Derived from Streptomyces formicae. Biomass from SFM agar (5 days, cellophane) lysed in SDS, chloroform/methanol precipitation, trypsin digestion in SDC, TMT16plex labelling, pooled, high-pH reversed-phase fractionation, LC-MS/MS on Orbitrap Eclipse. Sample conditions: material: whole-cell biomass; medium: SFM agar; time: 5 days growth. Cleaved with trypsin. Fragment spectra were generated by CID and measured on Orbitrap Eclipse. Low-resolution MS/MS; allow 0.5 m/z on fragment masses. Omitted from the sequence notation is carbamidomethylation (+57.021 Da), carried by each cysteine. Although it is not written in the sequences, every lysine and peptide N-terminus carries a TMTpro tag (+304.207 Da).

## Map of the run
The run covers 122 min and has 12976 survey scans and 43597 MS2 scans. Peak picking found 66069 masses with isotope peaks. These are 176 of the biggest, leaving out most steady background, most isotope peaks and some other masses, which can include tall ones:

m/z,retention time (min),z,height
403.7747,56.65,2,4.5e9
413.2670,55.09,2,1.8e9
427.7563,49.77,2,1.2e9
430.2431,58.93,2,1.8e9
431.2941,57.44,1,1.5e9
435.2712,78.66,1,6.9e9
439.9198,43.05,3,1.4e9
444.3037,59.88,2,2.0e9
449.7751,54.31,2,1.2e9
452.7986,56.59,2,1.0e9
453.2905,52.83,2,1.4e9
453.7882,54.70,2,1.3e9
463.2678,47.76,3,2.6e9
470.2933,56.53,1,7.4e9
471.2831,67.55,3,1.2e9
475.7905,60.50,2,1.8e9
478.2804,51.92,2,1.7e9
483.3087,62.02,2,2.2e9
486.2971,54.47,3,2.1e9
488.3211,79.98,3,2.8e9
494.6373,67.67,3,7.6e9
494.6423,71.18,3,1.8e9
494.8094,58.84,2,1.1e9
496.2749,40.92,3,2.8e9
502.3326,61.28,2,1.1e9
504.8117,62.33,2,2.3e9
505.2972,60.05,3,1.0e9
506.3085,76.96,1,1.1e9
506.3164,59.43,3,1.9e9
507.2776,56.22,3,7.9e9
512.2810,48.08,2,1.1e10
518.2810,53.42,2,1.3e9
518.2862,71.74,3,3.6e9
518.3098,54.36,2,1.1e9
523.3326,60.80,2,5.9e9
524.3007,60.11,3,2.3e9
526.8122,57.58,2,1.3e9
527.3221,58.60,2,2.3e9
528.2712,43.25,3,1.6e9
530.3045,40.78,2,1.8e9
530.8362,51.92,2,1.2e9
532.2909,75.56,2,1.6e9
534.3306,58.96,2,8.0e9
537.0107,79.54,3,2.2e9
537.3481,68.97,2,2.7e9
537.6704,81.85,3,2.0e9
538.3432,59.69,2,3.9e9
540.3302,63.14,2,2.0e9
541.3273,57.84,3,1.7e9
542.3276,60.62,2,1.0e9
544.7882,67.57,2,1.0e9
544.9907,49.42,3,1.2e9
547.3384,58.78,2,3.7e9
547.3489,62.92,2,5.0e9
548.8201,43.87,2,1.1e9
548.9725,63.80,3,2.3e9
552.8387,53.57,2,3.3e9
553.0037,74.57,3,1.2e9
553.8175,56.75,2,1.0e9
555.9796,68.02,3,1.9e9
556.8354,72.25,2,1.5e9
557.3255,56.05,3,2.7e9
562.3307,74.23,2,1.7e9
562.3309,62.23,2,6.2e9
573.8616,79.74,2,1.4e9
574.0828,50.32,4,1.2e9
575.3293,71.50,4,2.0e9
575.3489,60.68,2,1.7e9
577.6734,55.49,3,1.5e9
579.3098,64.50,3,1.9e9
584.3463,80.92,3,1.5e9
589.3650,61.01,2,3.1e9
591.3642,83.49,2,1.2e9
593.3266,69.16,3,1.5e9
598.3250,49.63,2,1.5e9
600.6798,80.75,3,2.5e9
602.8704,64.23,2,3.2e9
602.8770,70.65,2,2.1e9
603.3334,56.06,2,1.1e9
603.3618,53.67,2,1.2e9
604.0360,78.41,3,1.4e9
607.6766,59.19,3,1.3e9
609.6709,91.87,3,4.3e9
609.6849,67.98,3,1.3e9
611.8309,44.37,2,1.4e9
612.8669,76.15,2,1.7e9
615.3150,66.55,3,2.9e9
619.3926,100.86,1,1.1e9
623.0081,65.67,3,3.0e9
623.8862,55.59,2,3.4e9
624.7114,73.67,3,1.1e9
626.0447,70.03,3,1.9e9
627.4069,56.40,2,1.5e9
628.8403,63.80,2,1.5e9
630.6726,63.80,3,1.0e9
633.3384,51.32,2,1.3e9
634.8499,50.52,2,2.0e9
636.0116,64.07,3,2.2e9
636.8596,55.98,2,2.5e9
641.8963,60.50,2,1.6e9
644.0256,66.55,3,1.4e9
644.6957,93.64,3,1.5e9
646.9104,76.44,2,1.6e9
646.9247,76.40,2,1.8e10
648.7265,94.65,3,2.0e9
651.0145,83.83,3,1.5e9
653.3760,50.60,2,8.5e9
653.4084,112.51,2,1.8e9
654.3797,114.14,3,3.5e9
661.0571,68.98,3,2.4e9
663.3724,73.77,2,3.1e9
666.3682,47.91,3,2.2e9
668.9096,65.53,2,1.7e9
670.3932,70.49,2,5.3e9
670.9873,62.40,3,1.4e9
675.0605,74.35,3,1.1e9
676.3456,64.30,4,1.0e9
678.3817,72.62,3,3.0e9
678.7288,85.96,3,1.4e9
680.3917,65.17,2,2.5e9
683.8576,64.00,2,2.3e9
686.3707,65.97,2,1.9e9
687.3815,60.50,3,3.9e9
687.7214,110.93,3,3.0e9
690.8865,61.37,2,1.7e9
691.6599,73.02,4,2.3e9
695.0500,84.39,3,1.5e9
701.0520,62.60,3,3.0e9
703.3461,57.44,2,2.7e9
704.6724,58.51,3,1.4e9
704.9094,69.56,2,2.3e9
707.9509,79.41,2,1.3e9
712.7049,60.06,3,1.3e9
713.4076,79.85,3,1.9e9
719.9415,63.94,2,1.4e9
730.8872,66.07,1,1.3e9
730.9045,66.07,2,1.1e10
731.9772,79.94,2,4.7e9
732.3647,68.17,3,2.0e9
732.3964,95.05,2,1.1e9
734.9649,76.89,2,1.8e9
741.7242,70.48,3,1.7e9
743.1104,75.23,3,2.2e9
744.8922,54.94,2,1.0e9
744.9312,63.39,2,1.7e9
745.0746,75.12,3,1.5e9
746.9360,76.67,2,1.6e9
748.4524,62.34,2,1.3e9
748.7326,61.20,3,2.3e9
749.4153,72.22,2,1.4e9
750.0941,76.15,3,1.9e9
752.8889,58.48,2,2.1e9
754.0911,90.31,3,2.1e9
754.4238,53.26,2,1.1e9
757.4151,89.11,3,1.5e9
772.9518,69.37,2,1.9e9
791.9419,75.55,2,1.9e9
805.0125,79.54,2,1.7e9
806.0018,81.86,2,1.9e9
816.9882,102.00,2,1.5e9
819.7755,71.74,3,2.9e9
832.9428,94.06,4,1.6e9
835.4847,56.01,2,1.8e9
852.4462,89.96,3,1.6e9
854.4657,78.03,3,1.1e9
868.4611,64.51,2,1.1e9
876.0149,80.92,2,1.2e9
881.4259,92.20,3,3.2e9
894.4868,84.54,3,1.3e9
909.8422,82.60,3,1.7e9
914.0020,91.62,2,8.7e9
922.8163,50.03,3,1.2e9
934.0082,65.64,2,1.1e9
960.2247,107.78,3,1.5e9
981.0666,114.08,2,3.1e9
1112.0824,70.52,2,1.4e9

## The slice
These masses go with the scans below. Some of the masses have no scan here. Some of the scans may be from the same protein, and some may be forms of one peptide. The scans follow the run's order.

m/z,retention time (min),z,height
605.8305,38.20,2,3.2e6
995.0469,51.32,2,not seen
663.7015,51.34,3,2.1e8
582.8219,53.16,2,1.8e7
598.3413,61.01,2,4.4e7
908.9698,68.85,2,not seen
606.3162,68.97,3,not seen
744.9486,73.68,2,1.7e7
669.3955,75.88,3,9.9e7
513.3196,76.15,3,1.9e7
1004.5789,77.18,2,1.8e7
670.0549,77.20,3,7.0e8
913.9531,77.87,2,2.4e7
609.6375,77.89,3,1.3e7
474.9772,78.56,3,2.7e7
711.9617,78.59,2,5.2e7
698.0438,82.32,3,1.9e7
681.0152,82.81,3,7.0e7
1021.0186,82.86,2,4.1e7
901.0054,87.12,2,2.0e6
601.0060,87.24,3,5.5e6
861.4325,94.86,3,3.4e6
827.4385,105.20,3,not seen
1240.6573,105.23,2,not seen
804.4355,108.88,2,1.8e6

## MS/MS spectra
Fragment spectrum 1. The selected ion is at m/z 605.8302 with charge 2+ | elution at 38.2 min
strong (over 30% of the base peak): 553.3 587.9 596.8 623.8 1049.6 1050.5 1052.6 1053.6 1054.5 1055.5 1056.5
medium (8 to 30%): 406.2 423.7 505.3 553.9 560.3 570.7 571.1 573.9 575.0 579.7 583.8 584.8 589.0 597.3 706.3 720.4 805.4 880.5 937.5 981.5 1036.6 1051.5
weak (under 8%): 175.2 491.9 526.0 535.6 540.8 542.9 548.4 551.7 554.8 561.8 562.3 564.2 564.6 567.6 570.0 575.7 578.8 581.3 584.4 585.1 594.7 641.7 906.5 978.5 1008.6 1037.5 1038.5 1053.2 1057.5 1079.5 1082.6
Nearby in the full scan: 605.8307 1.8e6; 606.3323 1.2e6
Possible sequences:
#1 TVTNCGVR, near certain
Peak identities: 175.2 = y1+, 406.2 = b1+, 505.3 = b2+, 596.8 = precursor-H2O++, 706.3 = y6+, 720.4 = b4+, 805.4 = y7+, 880.5 = b5+, 937.5 = b6+, 1008.6 = a7+, 1036.6 = b7+, 1037.5 = b7+ 13C

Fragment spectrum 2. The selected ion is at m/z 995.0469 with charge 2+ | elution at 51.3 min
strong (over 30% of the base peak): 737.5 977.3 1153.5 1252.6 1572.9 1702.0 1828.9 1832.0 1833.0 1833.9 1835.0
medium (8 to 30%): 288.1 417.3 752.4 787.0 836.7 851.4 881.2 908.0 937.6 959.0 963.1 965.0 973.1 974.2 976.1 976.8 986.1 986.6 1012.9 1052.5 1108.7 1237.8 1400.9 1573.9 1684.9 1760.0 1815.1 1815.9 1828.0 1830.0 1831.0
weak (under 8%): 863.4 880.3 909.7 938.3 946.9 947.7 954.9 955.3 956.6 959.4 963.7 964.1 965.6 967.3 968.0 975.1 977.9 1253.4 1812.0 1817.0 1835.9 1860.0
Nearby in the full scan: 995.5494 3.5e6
Possible sequences:
#1 KVTGNEYGDEIR, near certain
Peak identities: 288.1 = y2+, 417.3 = y3+, 737.5 = b1+, 752.4 = y6+, 787.0 = b9++, 836.7 = b2+, 851.4 = b10++, 863.4 = y7-H2O+, 908.0 = b11++, 909.7 = a3+, 937.6 = b3+, 976.8 = b4-H2O+, 986.1 = precursor-H2O++, 1052.5 = y9+, 1108.7 = b5+, 1153.5 = y10+, 1237.8 = b6+, 1252.6 = y11+, 1253.4 = y11+ 13C, 1400.9 = b7+, 1572.9 = b9+, 1573.9 = b9+ 13C, 1684.9 = b10-NH3+, 1702.0 = b10+, 1815.1 = b11+, 1815.9 = b11+ 13C

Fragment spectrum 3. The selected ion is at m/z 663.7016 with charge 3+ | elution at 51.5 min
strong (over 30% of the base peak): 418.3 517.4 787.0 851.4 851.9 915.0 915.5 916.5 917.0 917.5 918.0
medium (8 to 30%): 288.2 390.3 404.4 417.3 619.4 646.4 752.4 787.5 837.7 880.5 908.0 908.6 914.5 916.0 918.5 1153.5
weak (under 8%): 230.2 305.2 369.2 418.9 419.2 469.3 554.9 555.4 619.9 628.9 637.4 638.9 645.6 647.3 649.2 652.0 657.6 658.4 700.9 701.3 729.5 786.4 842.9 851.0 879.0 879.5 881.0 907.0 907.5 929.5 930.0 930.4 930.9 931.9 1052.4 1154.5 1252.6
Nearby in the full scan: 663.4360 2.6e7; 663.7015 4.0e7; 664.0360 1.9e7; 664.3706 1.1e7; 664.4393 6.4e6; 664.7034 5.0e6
Same neutral mass as scan 2, in a different charge state and at about the same time. Shared peaks include scan 2's b10++, b11++, y2+, y3+, y6+, y9+, y10+ and y11+.
Possible sequences:
#1 KVTGNEYGDEIR, near certain
Peak identities: 288.2 = y2+, 417.3 = y3+, 418.9 = b2++, 554.9 = b5++, 619.4 = b6++, 700.9 = b7++, 729.5 = b8++, 752.4 = y6+, 787.0 = b9++, 851.4 = b10++, 908.0 = b11++, 1052.4 = y9+, 1153.5 = y10+, 1154.5 = y10+ 13C, 1252.6 = y11+

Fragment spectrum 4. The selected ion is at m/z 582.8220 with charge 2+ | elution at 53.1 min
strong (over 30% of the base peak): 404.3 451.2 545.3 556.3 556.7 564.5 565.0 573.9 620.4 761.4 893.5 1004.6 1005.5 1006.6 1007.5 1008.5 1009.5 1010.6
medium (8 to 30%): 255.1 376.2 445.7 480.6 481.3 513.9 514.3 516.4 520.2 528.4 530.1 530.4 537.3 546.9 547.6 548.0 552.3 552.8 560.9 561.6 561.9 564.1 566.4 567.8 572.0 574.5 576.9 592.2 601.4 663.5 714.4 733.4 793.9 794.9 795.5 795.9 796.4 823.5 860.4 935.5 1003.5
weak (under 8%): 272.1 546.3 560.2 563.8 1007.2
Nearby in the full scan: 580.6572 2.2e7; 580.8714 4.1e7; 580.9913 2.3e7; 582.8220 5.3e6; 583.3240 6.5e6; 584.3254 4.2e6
Possible sequences:
#1 VSELCPR, likely
Peak identities: 272.1 = y2+, 404.3 = b1+, 545.3 = y4+, 546.3 = y4+ 13C, 573.9 = precursor-H2O++, 620.4 = b3+, 733.4 = b4+, 761.4 = y6+, 893.5 = b5+

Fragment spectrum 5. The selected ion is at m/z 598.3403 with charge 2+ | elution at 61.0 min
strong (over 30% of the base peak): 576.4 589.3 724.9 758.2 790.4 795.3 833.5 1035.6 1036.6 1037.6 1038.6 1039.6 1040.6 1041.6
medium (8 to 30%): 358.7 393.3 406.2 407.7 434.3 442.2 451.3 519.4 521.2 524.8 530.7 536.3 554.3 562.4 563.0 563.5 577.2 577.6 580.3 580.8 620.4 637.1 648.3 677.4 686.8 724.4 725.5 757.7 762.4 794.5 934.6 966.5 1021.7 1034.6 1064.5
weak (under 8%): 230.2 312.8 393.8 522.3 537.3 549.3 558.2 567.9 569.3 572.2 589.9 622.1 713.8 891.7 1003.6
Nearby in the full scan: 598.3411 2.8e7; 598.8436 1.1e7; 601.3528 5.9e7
Possible sequences:
#1 TIGWATSR, near certain
Peak identities: 406.2 = b1+, 434.3 = y4+, 519.4 = b2+, 576.4 = b3+, 577.2 = b3+ 13C, 589.3 = precursor-H2O++, 620.4 = y5+, 677.4 = y6+, 762.4 = b4+, 790.4 = y7+, 833.5 = b5+, 934.6 = b6+, 1003.6 = b7-H2O+, 1021.7 = b7+

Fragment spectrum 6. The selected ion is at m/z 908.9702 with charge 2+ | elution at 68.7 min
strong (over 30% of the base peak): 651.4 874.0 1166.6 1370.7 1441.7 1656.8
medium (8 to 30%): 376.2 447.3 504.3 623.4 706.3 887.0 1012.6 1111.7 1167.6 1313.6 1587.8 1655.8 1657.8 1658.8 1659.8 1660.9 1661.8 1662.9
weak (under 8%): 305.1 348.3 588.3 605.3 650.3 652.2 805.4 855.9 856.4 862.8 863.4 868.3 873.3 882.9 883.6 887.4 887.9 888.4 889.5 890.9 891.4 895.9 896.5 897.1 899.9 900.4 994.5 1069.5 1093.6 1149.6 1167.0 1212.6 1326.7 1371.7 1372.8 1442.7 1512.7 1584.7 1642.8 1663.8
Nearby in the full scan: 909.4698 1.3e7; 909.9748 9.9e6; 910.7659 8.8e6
Compared with scan 1, this peptide measures about 606.28 Da heavier. Recurring here: that scan's y6+ and y7+. Moved by the same mass: scan 1's b1+ to 1012.6 (b7+ here), b2+ to 1111.7 (b8+ here), b4+ to 1326.7 (b10+ here), b7+ to 1642.8 (b13+ here).
Possible sequences:
#1 AAGFPYTVTNCGVR, near certain
Peak identities: 348.3 = a1+, 376.2 = b1+, 447.3 = b2+, 504.3 = b3+, 588.3 = y5-NH3+, 605.3 = y5+, 623.4 = a4+, 651.4 = b4+, 652.2 = b4+ 13C, 706.3 = y6+, 805.4 = y7+, 883.6 = a6+, 888.4 = y8-H2O+, 889.5 = y8-NH3+, 899.9 = precursor-H2O++, 994.5 = b7-H2O+, 1012.6 = b7+, 1069.5 = y9+, 1093.6 = b8-H2O+, 1111.7 = b8+, 1149.6 = y10-NH3+, 1166.6 = y10+, 1212.6 = b9+, 1313.6 = y11+, 1326.7 = b10+, 1370.7 = y12+, 1371.7 = y12+ 13C, 1441.7 = y13+, 1442.7 = y13+ 13C, 1642.8 = b13+

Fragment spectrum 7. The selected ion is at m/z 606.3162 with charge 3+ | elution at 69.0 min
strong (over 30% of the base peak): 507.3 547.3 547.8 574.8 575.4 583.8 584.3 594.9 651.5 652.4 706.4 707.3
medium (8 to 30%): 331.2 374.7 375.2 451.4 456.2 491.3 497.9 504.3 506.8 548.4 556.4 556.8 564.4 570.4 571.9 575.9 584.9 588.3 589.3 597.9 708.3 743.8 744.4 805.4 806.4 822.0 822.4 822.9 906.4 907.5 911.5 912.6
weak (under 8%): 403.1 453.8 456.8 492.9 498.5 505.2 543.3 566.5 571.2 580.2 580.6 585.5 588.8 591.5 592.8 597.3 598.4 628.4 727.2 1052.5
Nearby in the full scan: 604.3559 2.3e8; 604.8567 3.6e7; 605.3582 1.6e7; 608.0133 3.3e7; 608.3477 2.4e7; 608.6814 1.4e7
Same neutral mass as scan 6, at another charge and at about the same time. Recurring here: that scan's b3+, b4+, y6+ and y7+.
Possible sequences:
#1 AAGFPYTVTNCGVR, near certain
Peak identities: 331.2 = y3+, 403.1 = y7++, 453.8 = y8++, 491.3 = y4+, 497.9 = b7-H2O++, 504.3 = b3+, 505.2 = b3+ 13C, 506.8 = b7++, 547.3 = b8-H2O++, 556.4 = b8++, 584.3 = y10++, 588.3 = y5-NH3+, 597.9 = b9-H2O++, 651.5 = b4+, 652.4 = b4+ 13C, 706.4 = y6+, 707.3 = y6+ 13C, 743.8 = b11++, 805.4 = y7+, 806.4 = y7+ 13C, 822.4 = b13++, 906.4 = y8+, 911.5 = b6+, 912.6 = b6+ 13C

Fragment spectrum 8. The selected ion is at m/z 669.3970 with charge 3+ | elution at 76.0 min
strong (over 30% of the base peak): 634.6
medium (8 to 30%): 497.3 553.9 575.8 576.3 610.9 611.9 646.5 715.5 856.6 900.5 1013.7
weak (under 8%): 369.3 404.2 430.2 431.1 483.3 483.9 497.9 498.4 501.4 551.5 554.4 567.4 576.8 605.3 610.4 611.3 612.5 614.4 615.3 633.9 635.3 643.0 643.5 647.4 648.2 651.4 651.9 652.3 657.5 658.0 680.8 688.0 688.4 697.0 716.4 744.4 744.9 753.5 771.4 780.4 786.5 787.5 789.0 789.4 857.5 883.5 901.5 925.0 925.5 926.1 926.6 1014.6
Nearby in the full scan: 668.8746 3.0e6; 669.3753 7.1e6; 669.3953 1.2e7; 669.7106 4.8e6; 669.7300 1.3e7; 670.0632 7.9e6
Possible sequences:
#1 VIEPLHLNATIAPGTR, near certain
Peak identities: 404.2 = b1+, 430.2 = y4+, 431.1 = y4+ 13C, 497.3 = b6++ or y14+++, 501.4 = y5+, 553.9 = b7++, 576.3 = y11++, 610.9 = b8++, 614.4 = y6+, 615.3 = y6+ 13C, 646.5 = b3+ or b9++, 697.0 = b10++, 715.5 = y7+, 716.4 = y7+ 13C, 786.5 = y8+, 787.5 = y8+ 13C, 789.0 = b12++, 856.6 = b5+, 857.5 = b5+ 13C, 900.5 = y9+, 901.5 = y9+ 13C, 1013.7 = y10+, 1014.6 = y10+ 13C

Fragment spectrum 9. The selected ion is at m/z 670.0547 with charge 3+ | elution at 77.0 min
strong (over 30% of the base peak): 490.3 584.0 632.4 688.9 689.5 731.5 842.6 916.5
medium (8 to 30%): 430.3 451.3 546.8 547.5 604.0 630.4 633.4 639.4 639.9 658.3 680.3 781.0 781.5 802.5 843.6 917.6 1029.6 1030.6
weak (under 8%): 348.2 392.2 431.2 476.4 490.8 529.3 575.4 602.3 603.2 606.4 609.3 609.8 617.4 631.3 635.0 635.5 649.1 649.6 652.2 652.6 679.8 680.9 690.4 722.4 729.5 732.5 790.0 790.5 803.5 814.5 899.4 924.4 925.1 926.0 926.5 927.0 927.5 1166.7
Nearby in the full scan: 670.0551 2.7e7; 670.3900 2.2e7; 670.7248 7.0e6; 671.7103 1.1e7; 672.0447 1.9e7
Possible sequences:
#1 VIDPLHLNATTVPGTR, near certain
Peak identities: 430.3 = y4+, 431.2 = y4+ 13C, 490.3 = b6++, 529.3 = y5+, 546.8 = b7++, 584.0 = y11++, 604.0 = b8++, 630.4 = y6+, 631.3 = y6+ 13C, 632.4 = b3+, 633.4 = b3+ 13C, 639.4 = b9++, 688.9 = y13++, 729.5 = b4+, 731.5 = y7+, 732.5 = y7+ 13C, 781.0 = b12-H2O++, 790.0 = b12++, 802.5 = y8+, 803.5 = y8+ 13C, 814.5 = a5+, 842.6 = b5+, 843.6 = b5+ 13C, 916.5 = y9+, 1029.6 = y10+, 1030.6 = y10+ 13C, 1166.7 = y11+

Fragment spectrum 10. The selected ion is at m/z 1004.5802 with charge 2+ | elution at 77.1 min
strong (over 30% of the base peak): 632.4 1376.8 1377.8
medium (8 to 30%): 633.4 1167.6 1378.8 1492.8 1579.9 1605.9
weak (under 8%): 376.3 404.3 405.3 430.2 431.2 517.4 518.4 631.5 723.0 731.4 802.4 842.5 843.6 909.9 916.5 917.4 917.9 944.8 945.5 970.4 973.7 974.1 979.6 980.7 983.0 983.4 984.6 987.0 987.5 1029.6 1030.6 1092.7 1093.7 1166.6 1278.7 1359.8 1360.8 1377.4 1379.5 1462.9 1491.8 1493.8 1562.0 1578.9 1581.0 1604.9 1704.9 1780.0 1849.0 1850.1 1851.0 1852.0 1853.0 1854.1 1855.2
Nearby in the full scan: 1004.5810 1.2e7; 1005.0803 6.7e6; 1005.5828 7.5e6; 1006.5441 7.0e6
The same neutral mass as scan 9, at another charge and at about the same time. The peaks in common include that scan's b3+, b5+, y4+, y7+, y8+, y9+, y10+ and y11+.
Possible sequences:
#1 VIDPLHLNATTVPGTR, near certain
Peak identities: 376.3 = a1+, 404.3 = b1+, 405.3 = b1+ 13C, 430.2 = y4+, 431.2 = y4+ 13C, 517.4 = b2+, 518.4 = b2+ 13C, 632.4 = b3+, 633.4 = b3+ 13C, 731.4 = y7+, 802.4 = y8+, 842.5 = b5+, 843.6 = b5+ 13C, 916.5 = y9+, 979.6 = b6+, 1029.6 = y10+, 1092.7 = b7+, 1093.7 = b7+ 13C, 1166.6 = y11+, 1359.8 = y13-NH3+, 1376.8 = y13+, 1491.8 = y14+, 1562.0 = b12-NH3+, 1578.9 = b12+, 1604.9 = y15+

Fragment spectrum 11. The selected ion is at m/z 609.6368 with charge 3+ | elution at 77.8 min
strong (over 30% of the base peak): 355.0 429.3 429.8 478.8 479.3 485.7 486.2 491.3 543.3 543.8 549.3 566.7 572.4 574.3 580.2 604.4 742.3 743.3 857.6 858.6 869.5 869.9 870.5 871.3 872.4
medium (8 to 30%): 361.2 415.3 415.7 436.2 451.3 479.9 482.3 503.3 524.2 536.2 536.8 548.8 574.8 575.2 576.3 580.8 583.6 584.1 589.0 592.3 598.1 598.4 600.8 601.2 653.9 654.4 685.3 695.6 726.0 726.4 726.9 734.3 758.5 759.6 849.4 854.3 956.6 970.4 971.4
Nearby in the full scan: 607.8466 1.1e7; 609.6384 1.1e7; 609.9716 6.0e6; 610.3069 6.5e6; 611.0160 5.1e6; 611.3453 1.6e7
Possible sequences:
#1 WLPGVVEGNGHDGDA, near certain
Peak identities: 436.2 = y9++, 485.7 = y10++, 491.3 = b1+, 543.3 = b7++, 604.4 = b2+, 685.3 = y7+, 726.0 = b11++, 742.3 = y8+, 743.3 = y8+ 13C, 758.5 = b4+, 759.6 = b4+ 13C, 854.3 = y9-NH3+, 857.6 = b5+, 869.5 = b14++, 871.3 = y9+, 872.4 = y9+ 13C, 956.6 = b6+, 970.4 = y10+

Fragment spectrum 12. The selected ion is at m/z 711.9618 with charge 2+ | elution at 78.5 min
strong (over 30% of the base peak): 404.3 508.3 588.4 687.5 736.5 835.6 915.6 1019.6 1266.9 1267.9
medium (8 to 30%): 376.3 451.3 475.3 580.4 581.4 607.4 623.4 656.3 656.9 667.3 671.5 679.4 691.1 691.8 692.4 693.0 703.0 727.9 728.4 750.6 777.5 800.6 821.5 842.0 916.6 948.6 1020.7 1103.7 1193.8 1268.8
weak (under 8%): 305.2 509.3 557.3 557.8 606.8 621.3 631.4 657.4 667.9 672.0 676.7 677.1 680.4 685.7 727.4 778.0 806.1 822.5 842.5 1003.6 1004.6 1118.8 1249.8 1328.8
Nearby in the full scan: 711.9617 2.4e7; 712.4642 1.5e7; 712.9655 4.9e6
Possible sequences:
#1 VAIVLDGK, near certain
Peak identities: 376.3 = a1+, 404.3 = b1+, 451.3 = y1+, 475.3 = b2+, 508.3 = y2+, 509.3 = y2+ 13C, 588.4 = b3+, 623.4 = y3+, 687.5 = b4+, 703.0 = precursor-H2O++, 736.5 = y4+, 800.6 = b5+, 835.6 = y5+, 915.6 = b6+, 916.6 = b6+ 13C, 948.6 = y6+, 1019.6 = y7+, 1020.7 = y7+ 13C

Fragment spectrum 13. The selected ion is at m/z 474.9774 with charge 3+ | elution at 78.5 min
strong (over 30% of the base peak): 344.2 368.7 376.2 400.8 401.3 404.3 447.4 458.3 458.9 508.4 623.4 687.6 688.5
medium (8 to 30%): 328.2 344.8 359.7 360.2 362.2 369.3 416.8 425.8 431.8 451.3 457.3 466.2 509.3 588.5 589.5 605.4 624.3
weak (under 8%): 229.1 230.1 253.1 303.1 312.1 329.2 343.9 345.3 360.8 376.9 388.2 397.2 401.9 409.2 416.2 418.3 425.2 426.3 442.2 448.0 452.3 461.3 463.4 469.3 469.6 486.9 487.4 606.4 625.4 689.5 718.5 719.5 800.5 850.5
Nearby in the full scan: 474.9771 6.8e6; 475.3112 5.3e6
Same neutral mass as scan 12, in a different charge state and at about the same time. The peaks in common include scan 12's b1+, b3+, b4+, b5+, y1+, y2+ and y3+.
Possible sequences:
#1 VAIVLDGK, near certain
Peak identities: 344.2 = b4++, 359.7 = y4-H2O++, 368.7 = y4++, 376.2 = a1+, 400.8 = b5++, 404.3 = b1+, 418.3 = y5++, 447.4 = a2+, 451.3 = y1+, 452.3 = y1+ 13C, 457.3 = b2-H2O+, 458.3 = b6++, 486.9 = b7++, 508.4 = y2+, 509.3 = y2+ 13C, 588.5 = b3+, 589.5 = b3+ 13C, 605.4 = y3-H2O+, 623.4 = y3+, 624.3 = y3+ 13C, 687.6 = b4+, 688.5 = b4+ 13C, 800.5 = b5+

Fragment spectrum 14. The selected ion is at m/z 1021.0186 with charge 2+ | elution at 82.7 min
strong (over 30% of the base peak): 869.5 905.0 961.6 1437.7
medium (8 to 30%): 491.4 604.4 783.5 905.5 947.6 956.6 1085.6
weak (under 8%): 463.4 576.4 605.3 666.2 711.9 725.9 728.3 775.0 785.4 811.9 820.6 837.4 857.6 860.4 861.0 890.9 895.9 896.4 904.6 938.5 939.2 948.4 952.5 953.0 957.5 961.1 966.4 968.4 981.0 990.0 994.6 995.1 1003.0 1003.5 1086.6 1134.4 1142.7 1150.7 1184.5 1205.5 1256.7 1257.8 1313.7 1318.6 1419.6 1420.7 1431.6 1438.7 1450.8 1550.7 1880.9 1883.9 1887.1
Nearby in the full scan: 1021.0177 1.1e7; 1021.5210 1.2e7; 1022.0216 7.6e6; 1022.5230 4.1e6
Relative to scan 11, the neutral mass is about 214.13 Da heavier. Recurring here: that scan's b1+, b2+, b5+, b11++ and b14++. Moved by the same mass: that scan's y10+ to 1184.5 (y12+ here).
Possible sequences:
#1 WLPGVVEGNGHDGDAIT, near certain
Peak identities: 463.4 = a1+, 491.4 = b1+, 576.4 = a2+, 604.4 = b2+, 605.3 = b2+ 13C, 725.9 = b11++, 728.3 = y7+, 783.5 = b12++, 785.4 = y8+, 857.6 = b5+, 869.5 = b14++, 905.0 = b15++, 956.6 = b6+ or y10+, 961.6 = b16++, 1085.6 = b7+, 1086.6 = b7+ 13C, 1142.7 = b8+, 1184.5 = y12+, 1256.7 = b9+, 1257.8 = b9+ 13C, 1313.7 = b10+, 1419.6 = y15-H2O+, 1437.7 = y15+, 1438.7 = y15+ 13C, 1450.8 = b11+, 1550.7 = y16+

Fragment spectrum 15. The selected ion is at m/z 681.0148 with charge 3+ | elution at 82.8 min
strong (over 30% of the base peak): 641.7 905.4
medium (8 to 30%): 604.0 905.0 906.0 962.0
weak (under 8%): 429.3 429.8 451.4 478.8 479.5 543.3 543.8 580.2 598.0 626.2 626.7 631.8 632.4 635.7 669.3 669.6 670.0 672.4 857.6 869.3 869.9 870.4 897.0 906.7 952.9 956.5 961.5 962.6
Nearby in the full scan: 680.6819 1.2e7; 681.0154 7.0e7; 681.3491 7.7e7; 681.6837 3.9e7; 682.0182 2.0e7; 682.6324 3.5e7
The same neutral mass as scan 14, at another charge and at about the same time. The peaks in common include scan 14's b14++, b15++ and b16++.
Possible sequences:
#1 WLPGVVEGNGHDGDAIT, very likely
Peak identities: 869.3 = b14++, 905.0 = b15++, 961.5 = b16++

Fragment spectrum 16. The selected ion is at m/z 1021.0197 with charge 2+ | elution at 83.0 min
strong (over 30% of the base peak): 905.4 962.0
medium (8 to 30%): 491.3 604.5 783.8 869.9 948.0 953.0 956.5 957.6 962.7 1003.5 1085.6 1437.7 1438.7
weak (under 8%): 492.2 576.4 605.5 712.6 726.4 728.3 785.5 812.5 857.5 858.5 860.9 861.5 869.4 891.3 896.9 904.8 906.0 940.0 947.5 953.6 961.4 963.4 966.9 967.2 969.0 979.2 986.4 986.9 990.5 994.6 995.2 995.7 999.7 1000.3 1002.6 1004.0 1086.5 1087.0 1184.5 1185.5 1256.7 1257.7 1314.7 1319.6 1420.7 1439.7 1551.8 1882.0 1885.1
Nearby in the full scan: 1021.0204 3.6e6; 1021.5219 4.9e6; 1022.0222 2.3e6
The same precursor as scan 14 and at about the same time. The peaks in common include scan 14's b9+, b12++, b15++, b16++, y7+, y8+, y12+ and y15+.
Possible sequences:
#1 WLPGVVEGNGHDGDAIT, near certain
Peak identities: 491.3 = b1+, 492.2 = b1+ 13C, 576.4 = a2+, 604.5 = b2+, 605.5 = b2+ 13C, 728.3 = y7+, 783.8 = b12++, 785.5 = y8+, 857.5 = b5+, 905.4 = b15++, 956.5 = y10+ or b6+, 962.0 = b16++, 1085.6 = b7+ or y11+, 1184.5 = y12+, 1256.7 = b9+, 1420.7 = y15-NH3+, 1437.7 = y15+

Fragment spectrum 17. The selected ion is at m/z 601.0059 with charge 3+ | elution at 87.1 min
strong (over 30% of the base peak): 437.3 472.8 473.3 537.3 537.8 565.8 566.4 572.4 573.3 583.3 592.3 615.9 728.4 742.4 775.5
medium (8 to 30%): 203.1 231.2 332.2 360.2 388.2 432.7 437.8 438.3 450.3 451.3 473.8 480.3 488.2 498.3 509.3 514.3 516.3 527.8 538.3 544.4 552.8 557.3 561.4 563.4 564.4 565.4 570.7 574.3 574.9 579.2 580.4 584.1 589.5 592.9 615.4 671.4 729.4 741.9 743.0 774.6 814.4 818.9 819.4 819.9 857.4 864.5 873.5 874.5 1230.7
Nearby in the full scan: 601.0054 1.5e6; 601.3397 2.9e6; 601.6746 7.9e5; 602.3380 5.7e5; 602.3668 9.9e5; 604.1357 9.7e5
Possible sequences:
#1 ALDGIVAEGVPGVTAQ, very likely
Peak identities: 537.3 = b8++, 565.8 = b9++, 572.4 = y6+, 615.4 = b10++, 671.4 = y7+, 728.4 = y8+, 729.4 = y8+ 13C, 742.4 = b13++, 774.6 = b5+, 857.4 = y9+, 873.5 = b6+, 874.5 = b6+ 13C

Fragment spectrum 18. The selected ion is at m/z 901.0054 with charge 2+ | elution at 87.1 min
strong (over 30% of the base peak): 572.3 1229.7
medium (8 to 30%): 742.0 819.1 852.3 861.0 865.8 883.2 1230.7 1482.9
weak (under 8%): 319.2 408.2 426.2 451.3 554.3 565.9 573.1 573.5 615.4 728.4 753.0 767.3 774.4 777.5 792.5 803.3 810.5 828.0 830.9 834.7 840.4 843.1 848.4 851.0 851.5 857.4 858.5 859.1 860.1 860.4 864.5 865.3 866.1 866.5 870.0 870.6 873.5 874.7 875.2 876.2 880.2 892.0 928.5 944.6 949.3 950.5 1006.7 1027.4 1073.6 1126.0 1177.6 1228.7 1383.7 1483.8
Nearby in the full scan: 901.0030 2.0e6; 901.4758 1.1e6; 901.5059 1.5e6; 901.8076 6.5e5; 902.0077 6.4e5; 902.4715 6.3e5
The same neutral mass as scan 17, in a different charge state and at about the same time. Recurring here: that scan's b6+, y6+, y8+ and y9+.
Possible sequences:
#1 ALDGIVAEGVPGVTAQ, very likely
Peak identities: 319.2 = y3+, 572.3 = y6+, 573.1 = y6+ 13C, 728.4 = y8+, 857.4 = y9+, 873.5 = b6+, 928.5 = y10+, 944.6 = b7+, 1073.6 = b8+, 1229.7 = b10+, 1230.7 = b10+ 13C, 1383.7 = b12+, 1482.9 = b13+, 1483.8 = b13+ 13C

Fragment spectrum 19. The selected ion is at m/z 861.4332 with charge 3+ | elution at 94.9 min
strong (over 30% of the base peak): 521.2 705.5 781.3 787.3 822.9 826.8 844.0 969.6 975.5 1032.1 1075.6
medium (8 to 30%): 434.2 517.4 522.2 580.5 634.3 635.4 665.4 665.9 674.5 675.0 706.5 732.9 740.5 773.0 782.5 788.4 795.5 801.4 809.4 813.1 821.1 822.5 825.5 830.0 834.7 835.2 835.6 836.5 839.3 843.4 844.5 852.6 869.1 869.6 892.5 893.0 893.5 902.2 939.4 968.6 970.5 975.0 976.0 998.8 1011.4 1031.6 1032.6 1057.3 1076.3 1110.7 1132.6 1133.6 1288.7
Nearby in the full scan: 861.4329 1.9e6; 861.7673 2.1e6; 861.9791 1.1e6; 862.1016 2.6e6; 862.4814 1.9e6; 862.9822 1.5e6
Possible sequences:
#1 LAANPDFVYGGYASAFLSSDGR, very likely
Peak identities: 434.2 = y4+, 521.2 = y5+, 522.2 = y5+ 13C, 634.3 = y6+, 674.5 = b4+, 705.5 = b11++, 781.3 = y7+, 782.5 = y7+ 13C, 787.3 = b12++, 822.9 = b13++, 852.6 = y8+, 939.4 = y9+, 975.0 = b16++, 1031.6 = b17++, 1132.6 = b8+

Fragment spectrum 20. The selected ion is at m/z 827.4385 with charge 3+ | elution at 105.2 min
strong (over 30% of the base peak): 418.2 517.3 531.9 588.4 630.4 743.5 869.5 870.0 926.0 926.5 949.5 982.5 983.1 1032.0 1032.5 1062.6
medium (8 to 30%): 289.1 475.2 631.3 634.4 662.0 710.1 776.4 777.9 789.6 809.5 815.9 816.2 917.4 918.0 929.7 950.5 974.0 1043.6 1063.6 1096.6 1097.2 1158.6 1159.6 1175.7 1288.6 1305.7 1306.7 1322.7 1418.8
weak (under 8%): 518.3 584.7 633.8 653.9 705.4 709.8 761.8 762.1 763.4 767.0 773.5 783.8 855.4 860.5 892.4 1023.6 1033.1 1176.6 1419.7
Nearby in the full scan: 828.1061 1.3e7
Possible sequences:
#1 TIDEEGILFDNWLLVEGGR, near certain
Peak identities: 289.1 = y3+, 418.2 = y4+, 517.3 = y5+, 518.3 = y5+ 13C, 531.9 = b7++, 588.4 = b8++, 630.4 = y6+, 631.3 = y6+ 13C, 634.4 = b3+, 662.0 = b9++, 710.1 = y12++, 743.5 = y7+, 763.4 = b4+, 776.4 = b11++, 860.5 = b12-H2O++, 869.5 = b12++, 892.4 = b5+, 926.0 = b13++, 929.7 = y8+, 949.5 = b6+, 950.5 = b6+ 13C, 974.0 = b14-H2O++ or b14-NH3++, 982.5 = b14++, 1032.0 = b15++, 1043.6 = y9+, 1062.6 = b7+, 1063.6 = b7+ 13C, 1096.6 = b16++, 1158.6 = y10+, 1159.6 = y10+ 13C, 1175.7 = b8+, 1176.6 = b8+ 13C, 1288.6 = y11-NH3+, 1305.7 = y11+, 1306.7 = y11+ 13C, 1322.7 = b9+, 1418.8 = y12+

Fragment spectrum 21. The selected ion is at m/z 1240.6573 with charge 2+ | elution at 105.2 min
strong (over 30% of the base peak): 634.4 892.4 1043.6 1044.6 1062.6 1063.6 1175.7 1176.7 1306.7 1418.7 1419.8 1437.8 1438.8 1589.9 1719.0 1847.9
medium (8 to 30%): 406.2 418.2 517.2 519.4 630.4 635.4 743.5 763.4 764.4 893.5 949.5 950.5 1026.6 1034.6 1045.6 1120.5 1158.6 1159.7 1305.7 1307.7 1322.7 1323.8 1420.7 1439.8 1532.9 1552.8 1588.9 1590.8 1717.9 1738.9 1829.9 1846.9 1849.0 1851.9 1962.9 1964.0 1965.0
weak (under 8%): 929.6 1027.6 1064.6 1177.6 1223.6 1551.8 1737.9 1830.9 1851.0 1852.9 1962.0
The same neutral mass as scan 20, in a different charge state and at about the same time. Recurring here: that scan's y5+, y6+, y7+, y8+, y9+, y10+, y11+ and y12+.
Possible sequences:
#1 TIDEEGILFDNWLLVEGGR, near certain
Peak identities: 406.2 = b1+, 418.2 = y4+, 517.2 = y5+, 519.4 = b2+, 630.4 = y6+, 634.4 = b3+, 635.4 = b3+ 13C, 743.5 = y7+, 763.4 = b4+, 764.4 = b4+ 13C, 892.4 = b5+, 893.5 = b5+ 13C, 929.6 = y8+, 949.5 = b6+, 1026.6 = y9-NH3+, 1034.6 = a7+, 1043.6 = y9+, 1044.6 = b7-H2O+, 1045.6 = b7-H2O+ 13C, 1062.6 = b7+, 1063.6 = b7+ 13C, 1158.6 = y10+, 1159.7 = y10+ 13C, 1175.7 = b8+, 1176.7 = b8+ 13C, 1305.7 = y11+, 1322.7 = b9+, 1323.8 = b9+ 13C, 1418.7 = y12+, 1419.8 = b10-H2O+, 1420.7 = b10-H2O+ 13C, 1437.8 = b10+, 1438.8 = b10+ 13C, 1551.8 = b11+, 1588.9 = y14+, 1717.9 = y15+, 1737.9 = b12+, 1829.9 = y16-NH3+, 1830.9 = y16-NH3+ 13C, 1846.9 = y16+, 1851.0 = b13+, 1962.0 = y17+

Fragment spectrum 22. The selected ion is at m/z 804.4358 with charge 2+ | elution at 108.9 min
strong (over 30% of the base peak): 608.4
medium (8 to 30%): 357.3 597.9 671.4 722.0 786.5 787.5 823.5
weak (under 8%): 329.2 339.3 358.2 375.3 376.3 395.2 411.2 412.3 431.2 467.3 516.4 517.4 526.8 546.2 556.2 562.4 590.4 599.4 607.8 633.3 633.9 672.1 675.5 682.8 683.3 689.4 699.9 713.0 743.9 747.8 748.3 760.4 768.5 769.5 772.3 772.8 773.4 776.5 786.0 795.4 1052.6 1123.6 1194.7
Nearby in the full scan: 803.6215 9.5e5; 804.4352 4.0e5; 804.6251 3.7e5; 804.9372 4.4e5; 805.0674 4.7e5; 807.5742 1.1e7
Possible sequences:
#1 TEAYLGLAAFTF, very likely
Peak identities: 517.4 = b2-H2O+, 795.4 = precursor-H2O++, 1052.6 = b7+, 1123.6 = b8+, 1194.7 = b9+

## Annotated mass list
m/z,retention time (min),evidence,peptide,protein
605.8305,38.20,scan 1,TVTNCGVR,"ABC transporter (Iron.B12.siderophore.hemin), periplasmic substrate-binding component (A0A291Q8E2)"
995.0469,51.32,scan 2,KVTGNEYGDEIR,D-alanyl-D-alanine carboxypeptidase (A0A291Q8H2)
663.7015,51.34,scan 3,KVTGNEYGDEIR,D-alanyl-D-alanine carboxypeptidase (A0A291Q8H2)
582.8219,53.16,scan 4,VSELCPR (uncertain),"Superfamily II DNA and RNA helicase (A0A291QGX1), if the peptide is right"
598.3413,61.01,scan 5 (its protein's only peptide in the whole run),TIGWATSR,Glycosyltransferase 2-like domain-containing protein (A0A291QC89) (rests on one peptide)
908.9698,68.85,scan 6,AAGFPYTVTNCGVR,"ABC transporter (Iron.B12.siderophore.hemin), periplasmic substrate-binding component (A0A291Q8E2)"
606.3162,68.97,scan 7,AAGFPYTVTNCGVR,"ABC transporter (Iron.B12.siderophore.hemin), periplasmic substrate-binding component (A0A291Q8E2)"
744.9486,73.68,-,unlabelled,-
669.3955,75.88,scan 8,VIEPLHLNATIAPGTR,D-alanyl-D-alanine carboxypeptidase (A0A291Q8H2)
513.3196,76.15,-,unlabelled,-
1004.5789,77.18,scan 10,VIDPLHLNATTVPGTR,a variant or close relative of D-alanyl-D-alanine carboxypeptidase (A0A291Q8H2)
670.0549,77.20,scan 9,VIDPLHLNATTVPGTR,a variant or close relative of D-alanyl-D-alanine carboxypeptidase (A0A291Q8H2)
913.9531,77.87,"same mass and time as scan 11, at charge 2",WLPGVVEGNGHDGDA,D-alanyl-D-alanine carboxypeptidase (A0A291Q8H2)
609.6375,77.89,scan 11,WLPGVVEGNGHDGDA,D-alanyl-D-alanine carboxypeptidase (A0A291Q8H2)
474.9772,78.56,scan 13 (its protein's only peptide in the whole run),VAIVLDGK,secF (rests on one peptide)
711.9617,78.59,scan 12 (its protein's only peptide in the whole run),VAIVLDGK,secF (rests on one peptide)
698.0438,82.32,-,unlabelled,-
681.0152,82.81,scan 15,WLPGVVEGNGHDGDAIT,D-alanyl-D-alanine carboxypeptidase (A0A291Q8H2)
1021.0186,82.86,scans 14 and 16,WLPGVVEGNGHDGDAIT,D-alanyl-D-alanine carboxypeptidase (A0A291Q8H2)
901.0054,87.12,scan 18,ALDGIVAEGVPGVTAQ,D-alanyl-D-alanine carboxypeptidase (A0A291Q8H2)
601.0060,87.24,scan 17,ALDGIVAEGVPGVTAQ,D-alanyl-D-alanine carboxypeptidase (A0A291Q8H2)
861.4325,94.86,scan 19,LAANPDFVYGGYASAFLSSDGR,"ABC transporter (Iron.B12.siderophore.hemin), periplasmic substrate-binding component (A0A291Q8E2)"
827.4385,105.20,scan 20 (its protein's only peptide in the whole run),TIDEEGILFDNWLLVEGGR,5-oxoprolinase (A0A291Q354) (rests on one peptide)
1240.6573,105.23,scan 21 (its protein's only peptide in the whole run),TIDEEGILFDNWLLVEGGR,5-oxoprolinase (A0A291Q354) (rests on one peptide)
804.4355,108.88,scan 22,TEAYLGLAAFTF,Superfamily II DNA and RNA helicase (A0A291QGX1)

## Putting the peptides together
- Scans 1, 6, 7 and 19: 3 peptides of ABC transporter (Iron.B12.siderophore.hemin), periplasmic substrate-binding component (KY5_3052c, A0A291Q8E2). These scans cover residues 38-51 and 116-137 of its 323 residues.
- Scans 2, 3, 8, 9, 10, 11, 14, 15, 16, 17 and 18: 6 peptides of D-alanyl-D-alanine carboxypeptidase (KY5_2767c, A0A291Q8H2) or of its close relatives.